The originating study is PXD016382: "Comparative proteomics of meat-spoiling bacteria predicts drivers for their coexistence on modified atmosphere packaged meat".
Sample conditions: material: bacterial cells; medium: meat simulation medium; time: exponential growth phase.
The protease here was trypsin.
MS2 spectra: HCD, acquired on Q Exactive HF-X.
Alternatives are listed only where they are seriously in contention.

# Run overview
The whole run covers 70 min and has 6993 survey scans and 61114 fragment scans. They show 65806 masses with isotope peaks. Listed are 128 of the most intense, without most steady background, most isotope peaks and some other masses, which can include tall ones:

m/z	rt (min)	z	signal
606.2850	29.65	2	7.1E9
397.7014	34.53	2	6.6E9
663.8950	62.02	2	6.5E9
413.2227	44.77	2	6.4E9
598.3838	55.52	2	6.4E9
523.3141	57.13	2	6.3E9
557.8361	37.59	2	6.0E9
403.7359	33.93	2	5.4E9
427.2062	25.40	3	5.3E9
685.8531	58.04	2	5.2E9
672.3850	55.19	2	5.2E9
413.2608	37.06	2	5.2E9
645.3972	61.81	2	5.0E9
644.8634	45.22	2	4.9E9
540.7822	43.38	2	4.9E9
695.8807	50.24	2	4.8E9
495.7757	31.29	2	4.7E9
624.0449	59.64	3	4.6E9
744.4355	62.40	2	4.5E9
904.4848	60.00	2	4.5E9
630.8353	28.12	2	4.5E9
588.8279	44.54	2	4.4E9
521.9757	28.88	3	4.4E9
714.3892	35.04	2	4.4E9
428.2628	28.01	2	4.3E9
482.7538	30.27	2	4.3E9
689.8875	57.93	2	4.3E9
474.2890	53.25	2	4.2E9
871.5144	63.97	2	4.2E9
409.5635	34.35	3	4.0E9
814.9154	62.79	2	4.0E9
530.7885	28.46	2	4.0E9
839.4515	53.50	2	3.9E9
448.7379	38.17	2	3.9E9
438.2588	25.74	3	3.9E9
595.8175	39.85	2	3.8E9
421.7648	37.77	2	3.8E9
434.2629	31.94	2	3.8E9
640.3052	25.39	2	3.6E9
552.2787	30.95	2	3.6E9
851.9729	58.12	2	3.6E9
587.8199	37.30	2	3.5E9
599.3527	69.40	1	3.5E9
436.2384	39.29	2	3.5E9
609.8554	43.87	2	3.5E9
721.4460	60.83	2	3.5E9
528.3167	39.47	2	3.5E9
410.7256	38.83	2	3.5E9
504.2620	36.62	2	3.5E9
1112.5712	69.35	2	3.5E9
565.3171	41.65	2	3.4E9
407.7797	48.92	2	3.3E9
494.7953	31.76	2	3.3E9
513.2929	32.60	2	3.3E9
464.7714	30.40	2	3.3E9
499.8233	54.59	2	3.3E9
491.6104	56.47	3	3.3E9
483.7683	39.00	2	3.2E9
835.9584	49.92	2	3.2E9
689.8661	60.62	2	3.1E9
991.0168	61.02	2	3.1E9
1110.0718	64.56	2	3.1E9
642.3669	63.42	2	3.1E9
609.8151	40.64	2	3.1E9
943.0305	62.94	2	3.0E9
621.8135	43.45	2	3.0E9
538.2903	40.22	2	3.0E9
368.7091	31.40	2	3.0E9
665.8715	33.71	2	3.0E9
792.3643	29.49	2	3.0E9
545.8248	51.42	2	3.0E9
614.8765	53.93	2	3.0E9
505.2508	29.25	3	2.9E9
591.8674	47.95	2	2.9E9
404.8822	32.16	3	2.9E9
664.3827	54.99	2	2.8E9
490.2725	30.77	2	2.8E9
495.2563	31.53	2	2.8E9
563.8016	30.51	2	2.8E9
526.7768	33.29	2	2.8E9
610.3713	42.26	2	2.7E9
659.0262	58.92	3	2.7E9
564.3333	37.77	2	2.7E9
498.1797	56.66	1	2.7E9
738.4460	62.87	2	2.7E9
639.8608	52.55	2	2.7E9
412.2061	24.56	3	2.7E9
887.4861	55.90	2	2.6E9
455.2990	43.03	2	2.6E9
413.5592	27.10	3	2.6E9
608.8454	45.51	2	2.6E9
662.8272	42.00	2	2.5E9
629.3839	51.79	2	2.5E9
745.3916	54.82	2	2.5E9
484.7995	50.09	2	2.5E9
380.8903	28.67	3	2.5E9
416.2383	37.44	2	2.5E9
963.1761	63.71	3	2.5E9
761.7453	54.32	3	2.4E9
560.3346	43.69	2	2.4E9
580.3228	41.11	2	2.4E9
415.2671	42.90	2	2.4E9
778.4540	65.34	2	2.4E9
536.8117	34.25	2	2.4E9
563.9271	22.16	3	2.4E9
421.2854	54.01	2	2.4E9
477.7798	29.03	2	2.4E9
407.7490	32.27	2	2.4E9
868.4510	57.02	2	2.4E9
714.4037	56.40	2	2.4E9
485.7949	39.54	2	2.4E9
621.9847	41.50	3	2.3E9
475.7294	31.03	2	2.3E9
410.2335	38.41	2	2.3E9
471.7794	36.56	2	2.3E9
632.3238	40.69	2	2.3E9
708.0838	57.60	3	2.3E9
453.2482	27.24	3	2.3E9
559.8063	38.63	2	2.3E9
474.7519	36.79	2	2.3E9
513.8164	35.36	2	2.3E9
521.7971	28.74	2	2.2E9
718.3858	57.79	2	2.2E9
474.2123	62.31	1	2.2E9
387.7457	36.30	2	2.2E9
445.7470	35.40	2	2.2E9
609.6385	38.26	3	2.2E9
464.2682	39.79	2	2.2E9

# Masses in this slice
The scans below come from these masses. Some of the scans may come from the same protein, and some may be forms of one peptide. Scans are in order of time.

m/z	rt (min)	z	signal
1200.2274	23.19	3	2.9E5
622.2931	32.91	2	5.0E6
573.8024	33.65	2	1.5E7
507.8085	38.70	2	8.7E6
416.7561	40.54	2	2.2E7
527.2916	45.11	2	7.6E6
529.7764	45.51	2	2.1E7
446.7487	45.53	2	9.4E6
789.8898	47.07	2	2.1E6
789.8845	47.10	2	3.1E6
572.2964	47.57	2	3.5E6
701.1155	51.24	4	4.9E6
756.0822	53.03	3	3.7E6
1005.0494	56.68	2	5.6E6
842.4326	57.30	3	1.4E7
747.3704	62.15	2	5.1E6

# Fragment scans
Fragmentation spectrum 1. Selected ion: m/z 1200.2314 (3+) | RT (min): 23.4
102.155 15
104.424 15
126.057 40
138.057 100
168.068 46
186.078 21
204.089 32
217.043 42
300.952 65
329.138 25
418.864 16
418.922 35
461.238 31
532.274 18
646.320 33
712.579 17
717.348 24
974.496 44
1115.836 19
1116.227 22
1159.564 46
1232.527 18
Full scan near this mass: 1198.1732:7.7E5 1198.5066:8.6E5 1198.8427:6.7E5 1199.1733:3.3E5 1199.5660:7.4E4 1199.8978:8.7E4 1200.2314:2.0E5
Best candidate: none found

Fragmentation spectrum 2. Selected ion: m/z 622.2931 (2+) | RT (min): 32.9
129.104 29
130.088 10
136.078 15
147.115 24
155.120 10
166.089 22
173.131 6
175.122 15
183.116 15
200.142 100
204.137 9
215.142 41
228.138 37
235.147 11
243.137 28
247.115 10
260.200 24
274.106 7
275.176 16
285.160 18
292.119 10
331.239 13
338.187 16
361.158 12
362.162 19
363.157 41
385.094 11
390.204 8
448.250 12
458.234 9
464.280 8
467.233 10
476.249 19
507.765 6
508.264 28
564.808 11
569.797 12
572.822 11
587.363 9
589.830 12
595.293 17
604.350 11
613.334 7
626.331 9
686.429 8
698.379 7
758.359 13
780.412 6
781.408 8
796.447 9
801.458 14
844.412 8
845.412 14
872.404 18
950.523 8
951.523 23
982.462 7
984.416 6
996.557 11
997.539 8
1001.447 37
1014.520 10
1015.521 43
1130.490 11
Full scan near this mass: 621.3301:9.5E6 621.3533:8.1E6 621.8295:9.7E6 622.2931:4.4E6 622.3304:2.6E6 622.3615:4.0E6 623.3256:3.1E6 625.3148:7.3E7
Best candidate: LEENYQEYR
How sure: confident
Alternatives: none found
Source protein: Sensor histidine kinase NatK-like C-terminal domain-containing protein (CKN69_12945, A0A5F0N0J1)
Peaks accounted for: 175.122 is y1+ +R; 338.187 is y2+ +Y; 467.233 is y3+ +E; 595.293 is y4+ +Q; 758.359 is y5+ +Y; 872.404 is y6+ +N; 1001.447 is y7+ +E; 1130.490 is y8+ +E; 243.137 is b2+ +LE; 984.416 is y7-NH3+; 215.142 is a2+; 136.078 is Imm-Y
Probably co-isolated: NIGIM[+15.9949]AHVDAGK (2+, m/z 621.33): 147.115 is y1+; 204.137 is y2+; 228.138 is b2+; 275.176 is y3+; 285.160 is b3+; 390.204 is y4+; 626.331 is y6+; 844.412 is y8+; 1014.520 is y10+

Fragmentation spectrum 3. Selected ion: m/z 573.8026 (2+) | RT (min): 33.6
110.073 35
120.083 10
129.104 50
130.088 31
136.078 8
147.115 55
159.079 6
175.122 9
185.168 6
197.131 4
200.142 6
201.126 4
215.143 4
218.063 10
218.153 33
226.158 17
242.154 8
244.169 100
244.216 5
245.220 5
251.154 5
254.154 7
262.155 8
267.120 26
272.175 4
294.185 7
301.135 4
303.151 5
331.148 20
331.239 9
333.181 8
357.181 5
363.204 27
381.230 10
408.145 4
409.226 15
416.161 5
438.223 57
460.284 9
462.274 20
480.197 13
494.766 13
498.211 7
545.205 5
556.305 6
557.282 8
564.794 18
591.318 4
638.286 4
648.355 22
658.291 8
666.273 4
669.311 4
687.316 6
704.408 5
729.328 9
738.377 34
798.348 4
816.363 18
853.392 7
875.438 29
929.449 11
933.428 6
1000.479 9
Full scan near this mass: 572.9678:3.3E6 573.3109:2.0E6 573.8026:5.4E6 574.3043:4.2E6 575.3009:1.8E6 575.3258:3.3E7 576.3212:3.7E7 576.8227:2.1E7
Best candidate: GTIHYDELAK
How sure: confident
Alternatives: none found
Source protein: RNA polymerase sigma factor SigA (sigA, A0A2R8A0Q2)
Peaks accounted for: 147.115 is y1+ +K; 218.153 is y2+ +A; 331.239 is y3+ +L; 460.284 is y4+ +E; 738.377 is y6+ +YD; 875.438 is y7+ +H; 438.223 is y7++; 494.766 is y8++ +I; 159.079 is b2+ +GT; 409.226 is b4+ +IH; 687.316 is b6+ +YD; 816.363 is b7+ +E; 929.449 is b8+ +L; 1000.479 is b9+ +A; 129.104 is y1-H2O+; 130.088 is y1-NH3+; 200.142 is y2-H2O+; 201.126 is y2-NH3+; 254.154 is b3-H2O+; 669.311 is b6-H2O+; 798.348 is b7-H2O+; 244.169 is a3+; 381.230 is a4+; 564.794 is precursor-H2O++; 197.131 is int. TI-H2O; 215.143 is int. TI; 251.154 is int. IH; 301.135 is int. HY; 408.145 is int. YDE; 416.161 is int. HYD; 545.205 is int. HYDE; 110.073 is Imm-H; 136.078 is Imm-Y

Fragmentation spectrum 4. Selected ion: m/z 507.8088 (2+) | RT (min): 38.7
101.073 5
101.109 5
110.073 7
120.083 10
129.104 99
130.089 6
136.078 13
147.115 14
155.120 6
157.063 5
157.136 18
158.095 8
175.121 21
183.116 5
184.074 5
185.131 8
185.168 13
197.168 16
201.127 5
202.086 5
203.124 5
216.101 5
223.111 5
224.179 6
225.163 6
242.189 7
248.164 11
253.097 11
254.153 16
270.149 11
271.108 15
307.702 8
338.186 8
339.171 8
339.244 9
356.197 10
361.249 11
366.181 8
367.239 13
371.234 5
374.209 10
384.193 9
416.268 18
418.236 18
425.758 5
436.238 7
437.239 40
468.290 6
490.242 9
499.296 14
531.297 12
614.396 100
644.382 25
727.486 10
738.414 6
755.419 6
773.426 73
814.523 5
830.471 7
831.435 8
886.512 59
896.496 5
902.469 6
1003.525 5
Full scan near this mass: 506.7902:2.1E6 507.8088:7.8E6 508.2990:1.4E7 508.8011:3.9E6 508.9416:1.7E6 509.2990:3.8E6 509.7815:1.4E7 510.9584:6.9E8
Best candidate: KLELDQLR
How sure: confident
Alternatives: none found
Source protein: Sensor histidine kinase NatK-like C-terminal domain-containing protein (CKN69_12945, A0A5F0N0J1)
Peaks accounted for: 175.121 is y1+ +R; 416.268 is y3+ +QL; 531.297 is y4+ +D; 644.382 is y5+ +L; 773.426 is y6+ +E; 886.512 is y7+ +L; 242.189 is b2+ +KL; 371.234 is b3+ +E; 158.095 is y1-NH3+; 755.419 is y6-H2O+; 224.179 is b2-H2O+; 225.163 is b2-NH3+; 101.109 is a1+; 499.296 is precursor-NH3++; 101.073 is Imm-Q
Probably co-isolated: GGSSLPGVITK (2+, m/z 508.30): 147.115 is y1+; 202.086 is b3+; 248.164 is y2+; 361.249 is y3+; 614.396 is y6+; 727.486 is y7+

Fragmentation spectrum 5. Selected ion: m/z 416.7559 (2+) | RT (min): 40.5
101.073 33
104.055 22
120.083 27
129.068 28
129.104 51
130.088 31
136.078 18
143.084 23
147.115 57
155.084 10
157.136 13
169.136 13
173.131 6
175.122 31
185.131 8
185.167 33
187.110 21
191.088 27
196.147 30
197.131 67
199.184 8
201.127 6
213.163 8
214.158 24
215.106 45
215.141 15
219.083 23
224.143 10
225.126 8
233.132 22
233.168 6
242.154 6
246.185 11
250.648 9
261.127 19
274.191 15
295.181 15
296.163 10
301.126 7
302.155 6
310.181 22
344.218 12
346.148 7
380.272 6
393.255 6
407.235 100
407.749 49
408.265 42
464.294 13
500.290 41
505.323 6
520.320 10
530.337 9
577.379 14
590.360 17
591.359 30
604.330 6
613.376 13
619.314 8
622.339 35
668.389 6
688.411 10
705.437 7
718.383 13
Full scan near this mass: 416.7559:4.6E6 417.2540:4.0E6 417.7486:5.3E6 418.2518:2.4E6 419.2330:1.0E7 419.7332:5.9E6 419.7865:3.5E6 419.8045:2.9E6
Best candidate: QIALPYK
How sure: confident
Alternatives: none found
Source protein: RNA polymerase sigma factor SigA (sigA, A0A2R8A0Q2)
Peaks accounted for: 147.115 is y1+ +K; 310.181 is y2+ +Y; 407.235 is y3+ +P; 520.320 is y4+ +L; 591.359 is y5+ +A; 242.154 is b2+ +QI; 129.104 is y1-H2O+; 130.088 is y1-NH3+; 224.143 is b2-H2O+; 225.126 is b2-NH3+; 295.181 is b3-H2O+; 296.163 is b3-NH3+; 408.265 is b4-H2O+; 505.323 is b5-H2O+; 668.389 is b6-H2O+; 101.073 is a1+; 214.158 is a2+; 407.749 is precursor-H2O++; 136.078 is Imm-Y

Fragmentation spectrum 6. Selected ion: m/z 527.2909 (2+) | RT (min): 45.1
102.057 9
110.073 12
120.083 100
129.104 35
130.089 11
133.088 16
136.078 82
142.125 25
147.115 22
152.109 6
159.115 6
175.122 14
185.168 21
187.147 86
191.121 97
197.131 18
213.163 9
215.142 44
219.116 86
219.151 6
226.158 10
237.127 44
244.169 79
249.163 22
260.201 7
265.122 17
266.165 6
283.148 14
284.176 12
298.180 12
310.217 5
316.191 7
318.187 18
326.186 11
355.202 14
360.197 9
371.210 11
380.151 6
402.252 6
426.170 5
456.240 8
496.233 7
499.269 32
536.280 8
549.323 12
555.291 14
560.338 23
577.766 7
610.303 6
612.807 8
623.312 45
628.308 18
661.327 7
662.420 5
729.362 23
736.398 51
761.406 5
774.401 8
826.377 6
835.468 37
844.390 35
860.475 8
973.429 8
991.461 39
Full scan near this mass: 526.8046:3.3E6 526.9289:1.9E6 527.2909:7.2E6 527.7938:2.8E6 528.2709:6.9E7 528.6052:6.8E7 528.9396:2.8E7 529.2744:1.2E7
Best candidate: AFVISYEPK
How sure: confident
Alternatives: none found
Source protein: UPF0316 protein CKN69_01605 (CKN69_01605, A0A2R7ZYN0)
Peaks accounted for: 147.115 is y1+ +K; 244.169 is y2+ +P; 536.280 is y4+ +YE; 623.312 is y5+ +S; 736.398 is y6+ +I; 835.468 is y7+ +V; 219.116 is b2+ +AF; 318.187 is b3+ +V; 129.104 is y1-H2O+; 130.089 is y1-NH3+; 226.158 is y2-H2O+; 355.202 is y3-H2O+; 191.121 is a2+; 185.168 is int. VI-CO; 213.163 is int. VI; 380.151 is int. SYE; 102.057 is Imm-E; 120.083 is Imm-F; 136.078 is Imm-Y
Probably co-isolated: ITLTYFDTEGASHK (3+, m/z 528.27): 215.142 is b2+; 284.176 is y2+; 371.210 is y3+; 499.269 is y5+; 729.362 is y7+; 844.390 is y8+; 991.461 is y9+

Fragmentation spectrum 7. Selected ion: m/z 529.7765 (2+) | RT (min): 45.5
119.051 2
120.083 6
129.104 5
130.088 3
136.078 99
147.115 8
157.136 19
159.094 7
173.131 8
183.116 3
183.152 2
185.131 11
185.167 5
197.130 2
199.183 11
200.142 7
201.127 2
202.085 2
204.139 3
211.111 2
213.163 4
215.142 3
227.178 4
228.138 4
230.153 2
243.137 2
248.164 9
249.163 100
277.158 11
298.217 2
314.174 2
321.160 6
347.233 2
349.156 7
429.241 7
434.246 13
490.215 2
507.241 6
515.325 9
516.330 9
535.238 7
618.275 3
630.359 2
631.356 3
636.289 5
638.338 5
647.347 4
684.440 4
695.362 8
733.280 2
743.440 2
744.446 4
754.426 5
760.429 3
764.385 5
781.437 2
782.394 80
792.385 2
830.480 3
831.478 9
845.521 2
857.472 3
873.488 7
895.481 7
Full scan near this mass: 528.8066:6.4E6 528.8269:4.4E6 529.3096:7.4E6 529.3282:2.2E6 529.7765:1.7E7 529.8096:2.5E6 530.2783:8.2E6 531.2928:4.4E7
Best candidate: YISGGFWTK
How sure: confident
Alternatives: none found
Source protein: UPF0316 protein CKN69_01605 (CKN69_01605, A0A2R7ZYN0)
Peaks accounted for: 147.115 is y1+ +K; 248.164 is y2+ +T; 434.246 is y3+ +W; 638.338 is y5+ +GF; 695.362 is y6+ +G; 782.394 is y7+ +S; 895.481 is y8+ +I; 277.158 is b2+ +YI; 129.104 is y1-H2O+; 130.088 is y1-NH3+; 230.153 is y2-H2O+; 764.385 is y7-H2O+; 249.163 is a2+; 173.131 is int. IS-CO; 183.116 is int. IS-H2O; 201.127 is int. IS; 202.085 is int. SGG; 349.156 is int. SGGF; 120.083 is Imm-F; 136.078 is Imm-Y; 159.094 is Imm-W
Probably co-isolated: ALEIDPASIK (2+, m/z 528.81): 185.131 is b2+; 314.174 is b3+; 347.233 is y3+; 515.325 is y5+; 743.440 is y7+

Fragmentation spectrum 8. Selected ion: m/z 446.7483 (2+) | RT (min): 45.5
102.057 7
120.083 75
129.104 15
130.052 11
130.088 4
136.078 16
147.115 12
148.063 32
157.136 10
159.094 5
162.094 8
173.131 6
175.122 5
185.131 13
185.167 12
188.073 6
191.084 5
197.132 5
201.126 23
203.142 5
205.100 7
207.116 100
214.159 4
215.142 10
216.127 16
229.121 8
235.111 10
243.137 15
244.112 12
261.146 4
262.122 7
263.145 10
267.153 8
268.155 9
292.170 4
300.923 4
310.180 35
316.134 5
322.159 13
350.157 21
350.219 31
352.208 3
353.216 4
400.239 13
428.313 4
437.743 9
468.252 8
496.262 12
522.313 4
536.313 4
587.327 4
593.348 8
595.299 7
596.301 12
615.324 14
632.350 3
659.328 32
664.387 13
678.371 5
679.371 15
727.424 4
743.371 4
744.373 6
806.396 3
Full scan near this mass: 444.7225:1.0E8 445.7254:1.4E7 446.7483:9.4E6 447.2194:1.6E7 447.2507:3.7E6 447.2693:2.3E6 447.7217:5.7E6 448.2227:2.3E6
Best candidate: QLKDFLE
How sure: probable
Alternatives: none found
Source protein: RNA polymerase sigma factor SigA (sigA, A0A2R8A0Q2)
Peaks accounted for: 148.063 is y1+ +E; 261.146 is y2+ +L; 243.137 is b4++; 632.350 is b5+ +F; 130.052 is y1-H2O+; 353.216 is b3-NH3+; 468.252 is b4-NH3+; 615.324 is b5-NH3+; 727.424 is b6-H2O+; 214.159 is a2+; 437.743 is precursor-H2O++; 120.083 is Imm-F

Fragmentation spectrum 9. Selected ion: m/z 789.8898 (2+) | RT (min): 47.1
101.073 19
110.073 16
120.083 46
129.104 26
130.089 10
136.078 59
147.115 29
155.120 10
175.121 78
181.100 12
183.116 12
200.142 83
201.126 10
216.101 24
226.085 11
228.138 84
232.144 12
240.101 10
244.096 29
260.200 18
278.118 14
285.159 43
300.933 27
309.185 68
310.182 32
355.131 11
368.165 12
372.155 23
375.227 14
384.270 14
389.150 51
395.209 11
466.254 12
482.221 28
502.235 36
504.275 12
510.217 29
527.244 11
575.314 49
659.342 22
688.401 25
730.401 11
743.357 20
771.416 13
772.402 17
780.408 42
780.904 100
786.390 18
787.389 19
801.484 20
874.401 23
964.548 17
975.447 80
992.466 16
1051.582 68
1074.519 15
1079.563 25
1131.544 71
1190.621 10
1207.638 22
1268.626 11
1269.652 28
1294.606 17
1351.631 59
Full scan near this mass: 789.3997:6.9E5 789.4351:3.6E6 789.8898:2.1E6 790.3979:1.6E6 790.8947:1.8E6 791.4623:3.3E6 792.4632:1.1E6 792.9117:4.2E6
Best candidate: NLGYGVTMNYAYGR
How sure: probable
Alternatives: none found
Source protein: UPF0316 protein CKN69_01605 (CKN69_01605, A0A2R7ZYN0)
Peaks accounted for: 175.121 is y1+ +R; 232.144 is y2+ +G; 395.209 is y3+ +Y; 743.357 is y6+ +NYA; 874.401 is y7+ +M; 975.447 is y8+ +T; 1074.519 is y9+ +V; 1131.544 is y10+ +G; 1294.606 is y11+ +Y; 1351.631 is y12+ +G; 228.138 is b2+ +NL; 285.159 is b3+ +G; 200.142 is a2+; 278.118 is int. GYG; 136.078 is Imm-Y
Probably co-isolated: NEQQDYLIAEDIK (2+, m/z 789.89): 147.115 is y1+; 244.096 is b2+; 260.200 is y2+; 372.155 is b3+; 375.227 is y3+; 504.275 is y4+; 575.314 is y5+; 688.401 is y6+; 801.484 is y7+; 964.548 is y8+; 1207.638 is y10+

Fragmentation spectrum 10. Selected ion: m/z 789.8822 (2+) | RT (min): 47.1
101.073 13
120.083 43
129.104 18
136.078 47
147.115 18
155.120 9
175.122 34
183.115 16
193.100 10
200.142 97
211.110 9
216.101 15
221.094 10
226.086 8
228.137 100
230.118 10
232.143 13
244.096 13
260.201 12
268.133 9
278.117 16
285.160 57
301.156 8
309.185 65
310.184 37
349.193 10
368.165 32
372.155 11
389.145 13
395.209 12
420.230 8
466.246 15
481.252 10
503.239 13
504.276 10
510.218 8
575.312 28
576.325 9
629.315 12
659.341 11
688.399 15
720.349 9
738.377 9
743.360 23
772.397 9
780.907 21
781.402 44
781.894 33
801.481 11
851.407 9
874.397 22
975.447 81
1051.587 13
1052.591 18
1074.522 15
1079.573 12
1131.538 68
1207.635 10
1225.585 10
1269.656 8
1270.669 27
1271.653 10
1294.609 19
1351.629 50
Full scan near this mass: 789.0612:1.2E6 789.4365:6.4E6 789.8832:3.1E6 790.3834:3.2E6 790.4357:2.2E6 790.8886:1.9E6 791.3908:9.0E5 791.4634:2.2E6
The same precursor as scan 9 and at about the same time. Recurring here: that scan's y3+, y6+, y7+, y8+, y9+, y10+, y11+ and y12+.
Best candidate: NLGYGVTMNYAYGR
How sure: confident
Alternatives: none found
Source protein: UPF0316 protein CKN69_01605 (CKN69_01605, A0A2R7ZYN0)
Peaks accounted for: 175.122 is y1+ +R; 232.143 is y2+ +G; 395.209 is y3+ +Y; 466.246 is y4+ +A; 629.315 is y5+ +Y; 743.360 is y6+ +N; 874.397 is y7+ +M; 975.447 is y8+ +T; 1074.522 is y9+ +V; 1131.538 is y10+ +G; 1294.609 is y11+ +Y; 1351.629 is y12+ +G; 228.137 is b2+ +NL; 285.160 is b3+ +G; 211.110 is b2-NH3+; 268.133 is b3-NH3+; 200.142 is a2+; 193.100 is int. GY-CO; 221.094 is int. GY; 278.117 is int. NY; 136.078 is Imm-Y

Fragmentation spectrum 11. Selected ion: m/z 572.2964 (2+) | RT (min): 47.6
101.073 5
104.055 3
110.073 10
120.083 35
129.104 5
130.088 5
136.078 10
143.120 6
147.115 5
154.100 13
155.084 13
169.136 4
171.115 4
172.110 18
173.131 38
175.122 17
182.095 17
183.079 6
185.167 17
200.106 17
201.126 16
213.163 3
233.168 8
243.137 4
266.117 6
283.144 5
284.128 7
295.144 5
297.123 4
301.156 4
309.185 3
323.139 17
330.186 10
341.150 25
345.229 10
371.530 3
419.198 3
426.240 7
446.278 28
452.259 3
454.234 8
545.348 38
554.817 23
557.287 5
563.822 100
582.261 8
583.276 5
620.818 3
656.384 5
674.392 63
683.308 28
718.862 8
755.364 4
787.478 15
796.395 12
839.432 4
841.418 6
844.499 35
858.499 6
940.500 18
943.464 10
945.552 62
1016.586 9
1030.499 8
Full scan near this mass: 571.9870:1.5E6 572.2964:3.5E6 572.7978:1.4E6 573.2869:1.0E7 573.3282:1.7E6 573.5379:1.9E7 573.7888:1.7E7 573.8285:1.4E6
Best candidate: LSFITYEDR
How sure: confident
Alternatives: none found
Source protein: Sensor histidine kinase NatK-like C-terminal domain-containing protein (CKN69_12945, A0A5F0N0J1)
Peaks accounted for: 175.122 is y1+ +R; 419.198 is y3+ +ED; 582.261 is y4+ +Y; 683.308 is y5+ +T; 796.395 is y6+ +I; 943.464 is y7+ +F; 1030.499 is y8+ +S; 201.126 is b2+ +LS; 330.186 is b3-H2O+; 173.131 is a2+; 120.083 is Imm-F; 136.078 is Imm-Y

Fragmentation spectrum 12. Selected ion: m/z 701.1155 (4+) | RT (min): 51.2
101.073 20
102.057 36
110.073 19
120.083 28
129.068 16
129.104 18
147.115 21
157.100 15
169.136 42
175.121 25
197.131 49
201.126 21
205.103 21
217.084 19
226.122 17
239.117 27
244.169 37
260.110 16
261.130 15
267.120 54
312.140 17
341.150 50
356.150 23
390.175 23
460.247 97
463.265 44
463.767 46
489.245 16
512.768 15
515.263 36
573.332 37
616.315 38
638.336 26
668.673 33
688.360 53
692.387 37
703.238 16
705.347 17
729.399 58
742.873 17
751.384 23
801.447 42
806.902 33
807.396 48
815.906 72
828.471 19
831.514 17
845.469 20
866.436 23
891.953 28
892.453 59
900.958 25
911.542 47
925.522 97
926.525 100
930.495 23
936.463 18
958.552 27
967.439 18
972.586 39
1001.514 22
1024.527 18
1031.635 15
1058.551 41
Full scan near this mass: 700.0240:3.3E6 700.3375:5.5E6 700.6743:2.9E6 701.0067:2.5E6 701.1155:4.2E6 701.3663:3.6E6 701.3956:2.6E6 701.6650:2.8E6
Best candidate: QLHQDLGREPTPEEIGAELDLPTDK
How sure: probable
Alternatives: none found
Source protein: RNA polymerase sigma factor SigA (sigA, A0A2R8A0Q2)
Peaks accounted for: 147.115 is y1+ +K; 460.247 is y4+ +PTD; 573.332 is y5+ +L; 688.360 is y6+ +D; 801.447 is y7+ +L; 930.495 is y8+ +E; 1058.551 is y10+ +GA; 638.336 is b11++; 751.384 is b13++ +PE; 815.906 is b14++ +E; 900.958 is b16++ +IG; 129.104 is y1-H2O+; 742.873 is b13-NH3++; 806.902 is b14-H2O++; 807.396 is b14-NH3++; 891.953 is b16-H2O++; 892.453 is b16-NH3++; 101.073 is a1+; 356.150 is int. PEE; 102.057 is Imm-E; 110.073 is Imm-H

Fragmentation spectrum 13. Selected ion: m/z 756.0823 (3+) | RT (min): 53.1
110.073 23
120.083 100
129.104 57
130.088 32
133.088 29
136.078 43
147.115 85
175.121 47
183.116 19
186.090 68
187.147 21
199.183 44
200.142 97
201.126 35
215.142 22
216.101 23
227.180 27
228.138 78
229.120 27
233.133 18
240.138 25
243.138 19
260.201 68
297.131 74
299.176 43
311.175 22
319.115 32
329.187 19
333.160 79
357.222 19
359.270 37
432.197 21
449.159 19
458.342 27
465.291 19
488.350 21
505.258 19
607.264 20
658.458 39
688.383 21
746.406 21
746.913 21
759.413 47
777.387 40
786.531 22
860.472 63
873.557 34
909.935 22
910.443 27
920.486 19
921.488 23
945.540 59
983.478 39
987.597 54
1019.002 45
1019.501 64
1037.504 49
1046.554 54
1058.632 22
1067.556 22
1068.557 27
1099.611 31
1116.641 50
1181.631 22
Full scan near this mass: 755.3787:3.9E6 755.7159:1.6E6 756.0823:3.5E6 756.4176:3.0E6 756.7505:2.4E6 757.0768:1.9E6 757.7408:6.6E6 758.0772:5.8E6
Best candidate: EKVAFSDPYLENSQSIVVLK
How sure: confident
Alternatives: none found
Source protein: Amino acid ABC transporter substrate-binding protein (CKN69_11560, A0A7Z8G4V7)
Peaks accounted for: 147.115 is y1+ +K; 260.201 is y2+ +L; 359.270 is y3+ +V; 458.342 is y4+ +V; 658.458 is y6+ +SI; 873.557 is y8+ +SQ; 987.597 is y9+ +N; 1116.641 is y10+ +E; 357.222 is b3+ +EKV; 777.387 is b7+; 1037.504 is b9+ +PY; 129.104 is y1-H2O+; 130.088 is y1-NH3+; 1099.611 is y10-NH3+; 688.383 is y12-NH3++; 240.138 is b2-H2O+; 1019.501 is b9-H2O+; 311.175 is int. QSI-H2O; 329.187 is int. QSI; 120.083 is Imm-F; 136.078 is Imm-Y

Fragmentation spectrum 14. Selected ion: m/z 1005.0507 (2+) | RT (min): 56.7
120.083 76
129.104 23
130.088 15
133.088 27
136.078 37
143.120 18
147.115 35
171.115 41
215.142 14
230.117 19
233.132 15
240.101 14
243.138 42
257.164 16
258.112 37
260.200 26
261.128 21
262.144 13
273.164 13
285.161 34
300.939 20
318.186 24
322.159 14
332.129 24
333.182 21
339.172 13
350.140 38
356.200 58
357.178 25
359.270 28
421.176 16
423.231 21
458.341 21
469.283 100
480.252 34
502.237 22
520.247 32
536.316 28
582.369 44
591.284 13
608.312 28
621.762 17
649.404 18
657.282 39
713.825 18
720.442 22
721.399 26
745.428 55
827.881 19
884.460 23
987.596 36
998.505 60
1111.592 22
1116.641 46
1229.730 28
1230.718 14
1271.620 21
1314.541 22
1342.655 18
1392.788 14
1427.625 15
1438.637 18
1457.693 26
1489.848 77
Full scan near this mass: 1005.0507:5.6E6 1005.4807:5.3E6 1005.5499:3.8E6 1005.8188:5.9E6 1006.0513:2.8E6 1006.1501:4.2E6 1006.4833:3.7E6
Against scan 13, the neutral mass is about 257.14 Da lighter. Shared peaks include scan 13's y1+, y2+, y3+, y4+, y9+ and y10+. Shifted by that mass: scan 13's b7+ to 520.247 (b5+ here).
Best candidate: VAFSDPYLENSQSIVVLK
How sure: confident
Alternatives: none found
Source protein: Amino acid ABC transporter substrate-binding protein (CKN69_11560, A0A7Z8G4V7)
Peaks accounted for: 147.115 is y1+ +K; 260.200 is y2+ +L; 359.270 is y3+ +V; 458.341 is y4+ +V; 987.596 is y9+; 1116.641 is y10+ +E; 1229.730 is y11+ +L; 1392.788 is y12+ +Y; 1489.848 is y13+ +P; 745.428 is y13++; 171.115 is b2+ +VA; 318.186 is b3+ +F; 520.247 is b5+ +SD; 129.104 is y1-H2O+; 130.088 is y1-NH3+; 502.237 is b5-H2O+; 143.120 is a2+; 332.129 is int. FSD-H2O; 350.140 is int. FSD; 421.176 is int. AFSD; 120.083 is Imm-F; 136.078 is Imm-Y
Probably co-isolated: QEVYSNEHTGDALLDAC[+57.0215]INYIQFADK (3+, m/z 1005.48): 258.112 is b2+; 262.144 is y2+; 333.182 is y3+; 480.252 is y4+; 608.312 is y5+; 721.399 is y6+; 884.460 is y7+; 998.505 is y8+; 1111.592 is y9+; 1271.620 is y10+; 1457.693 is y12+

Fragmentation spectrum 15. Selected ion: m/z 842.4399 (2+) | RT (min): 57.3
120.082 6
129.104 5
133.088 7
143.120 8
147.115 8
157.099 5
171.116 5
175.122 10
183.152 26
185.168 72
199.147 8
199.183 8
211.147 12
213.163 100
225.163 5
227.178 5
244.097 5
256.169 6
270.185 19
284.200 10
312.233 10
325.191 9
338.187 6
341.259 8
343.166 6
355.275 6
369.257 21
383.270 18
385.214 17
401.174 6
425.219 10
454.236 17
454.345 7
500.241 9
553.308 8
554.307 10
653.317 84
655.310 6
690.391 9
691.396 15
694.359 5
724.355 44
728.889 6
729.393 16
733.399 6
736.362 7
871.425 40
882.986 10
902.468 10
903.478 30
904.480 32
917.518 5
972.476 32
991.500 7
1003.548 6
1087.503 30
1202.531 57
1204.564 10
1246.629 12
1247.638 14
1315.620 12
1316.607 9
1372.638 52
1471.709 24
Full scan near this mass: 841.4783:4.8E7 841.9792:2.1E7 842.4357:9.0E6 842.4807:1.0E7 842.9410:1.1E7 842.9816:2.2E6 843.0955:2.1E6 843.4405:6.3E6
Best candidate: LVVGLDDTFAPMSYR
How sure: confident
Alternatives: none found
Source protein: Amino acid ABC transporter substrate-binding protein (CKN69_11560, A0A7Z8G4V7)
Peaks accounted for: 175.122 is y1+ +R; 338.187 is y2+ +Y; 425.219 is y3+ +S; 653.317 is y5+ +PM; 724.355 is y6+ +A; 871.425 is y7+ +F; 972.476 is y8+ +T; 1087.503 is y9+ +D; 1202.531 is y10+ +D; 1315.620 is y11+ +L; 1372.638 is y12+ +G; 1471.709 is y13+ +V; 736.362 is y13++; 213.163 is b2+ +LV; 312.233 is b3+ +V; 369.257 is b4+ +G; 185.168 is a2+; 341.259 is a4+; 129.104 is int. VG-CO; 143.120 is int. GL-CO; 157.099 is int. VG; 171.116 is int. GL; 199.147 is int. VV; 256.169 is int. VVG; 270.185 is int. VGL; 385.214 is int. VGLD; 401.174 is int. GLDD; 120.082 is Imm-F

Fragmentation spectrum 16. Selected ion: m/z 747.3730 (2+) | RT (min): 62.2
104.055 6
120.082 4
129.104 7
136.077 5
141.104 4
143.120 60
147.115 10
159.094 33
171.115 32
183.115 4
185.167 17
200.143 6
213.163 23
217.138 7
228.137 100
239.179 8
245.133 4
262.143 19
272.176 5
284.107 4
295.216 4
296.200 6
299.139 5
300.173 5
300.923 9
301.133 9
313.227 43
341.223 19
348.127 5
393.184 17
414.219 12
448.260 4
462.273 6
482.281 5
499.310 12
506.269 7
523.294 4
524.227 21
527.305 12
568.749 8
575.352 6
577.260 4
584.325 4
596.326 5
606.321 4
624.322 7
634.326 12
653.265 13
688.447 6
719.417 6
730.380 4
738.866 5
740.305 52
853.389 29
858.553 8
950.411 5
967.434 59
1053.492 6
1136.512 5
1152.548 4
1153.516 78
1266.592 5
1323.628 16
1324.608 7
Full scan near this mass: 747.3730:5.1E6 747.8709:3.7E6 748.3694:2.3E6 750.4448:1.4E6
Best candidate: GLGLWNLSEMMDK
How sure: confident
Alternatives: none found
Source protein: Sensor histidine kinase NatK-like C-terminal domain-containing protein (CKN69_12945, A0A5F0N0J1)
Peaks accounted for: 147.115 is y1+ +K; 262.143 is y2+ +D; 393.184 is y3+ +M; 524.227 is y4+ +M; 653.265 is y5+ +E; 740.305 is y6+ +S; 853.389 is y7+ +L; 967.434 is y8+ +N; 1153.516 is y9+ +W; 577.260 is y9++; 1266.592 is y10+ +L; 1323.628 is y11+ +G; 171.115 is b2+ +GL; 228.137 is b3+ +G; 341.223 is b4+ +L; 527.305 is b5+ +W; 129.104 is y1-H2O+; 950.411 is y8-NH3+; 568.749 is y9-NH3++; 624.322 is b6-NH3+; 143.120 is a2+; 200.143 is a3+; 313.227 is a4+; 499.310 is a5+; 300.173 is int. LW; 301.133 is int. WN; 348.127 is int. SEM; 414.219 is int. LWN; 104.055 is Imm-M; 159.094 is Imm-W

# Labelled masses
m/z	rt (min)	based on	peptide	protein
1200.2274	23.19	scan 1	unassigned	-
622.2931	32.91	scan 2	LEENYQEYR	Sensor histidine kinase NatK-like C-terminal domain-containing protein (A0A5F0N0J1)
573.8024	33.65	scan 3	GTIHYDELAK	sigA
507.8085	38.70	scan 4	KLELDQLR	Sensor histidine kinase NatK-like C-terminal domain-containing protein (A0A5F0N0J1)
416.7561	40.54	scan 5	QIALPYK	sigA
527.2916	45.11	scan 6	AFVISYEPK	UPF0316 protein CKN69_01605 (A0A2R7ZYN0)
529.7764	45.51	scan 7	YISGGFWTK	UPF0316 protein CKN69_01605 (A0A2R7ZYN0)
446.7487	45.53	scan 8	QLKDFLE	sigA
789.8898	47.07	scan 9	NLGYGVTMNYAYGR	UPF0316 protein CKN69_01605 (A0A2R7ZYN0)
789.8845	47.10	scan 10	NLGYGVTMNYAYGR	UPF0316 protein CKN69_01605 (A0A2R7ZYN0)
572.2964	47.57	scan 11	LSFITYEDR	Sensor histidine kinase NatK-like C-terminal domain-containing protein (A0A5F0N0J1)
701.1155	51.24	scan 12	QLHQDLGREPTPEEIGAELDLPTDK	sigA
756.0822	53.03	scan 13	EKVAFSDPYLENSQSIVVLK	Amino acid ABC transporter substrate-binding protein (A0A7Z8G4V7)
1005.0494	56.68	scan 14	VAFSDPYLENSQSIVVLK	Amino acid ABC transporter substrate-binding protein (A0A7Z8G4V7)
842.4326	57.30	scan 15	LVVGLDDTFAPMSYR	Amino acid ABC transporter substrate-binding protein (A0A7Z8G4V7)
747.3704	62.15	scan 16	GLGLWNLSEMMDK	Sensor histidine kinase NatK-like C-terminal domain-containing protein (A0A5F0N0J1)

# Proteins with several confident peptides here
- Scans 2, 4, 11 and 16: 4 peptides of Sensor histidine kinase NatK-like C-terminal domain-containing protein (CKN69_12945, A0A5F0N0J1). These scans cover residues 226-233, 239-247, 366-374 and 406-418 of its 446 residues.
- Scans 3, 5, 8 and 12: 4 peptides of RNA polymerase sigma factor SigA (sigA, A0A2R8A0Q2). These scans cover residues 27-43, 229-253 and 366-372 of its 372 residues.
- Scans 6, 7, 9 and 10: 3 peptides of UPF0316 protein CKN69_01605 (CKN69_01605, A0A2R7ZYN0). These scans cover residues 110-123 and 153-170 of its 181 residues.
- Scans 13, 14 and 15: 3 peptides of Amino acid ABC transporter substrate-binding protein (CKN69_11560, A0A7Z8G4V7). These scans cover residues 43-57 and 116-135 of its 265 residues.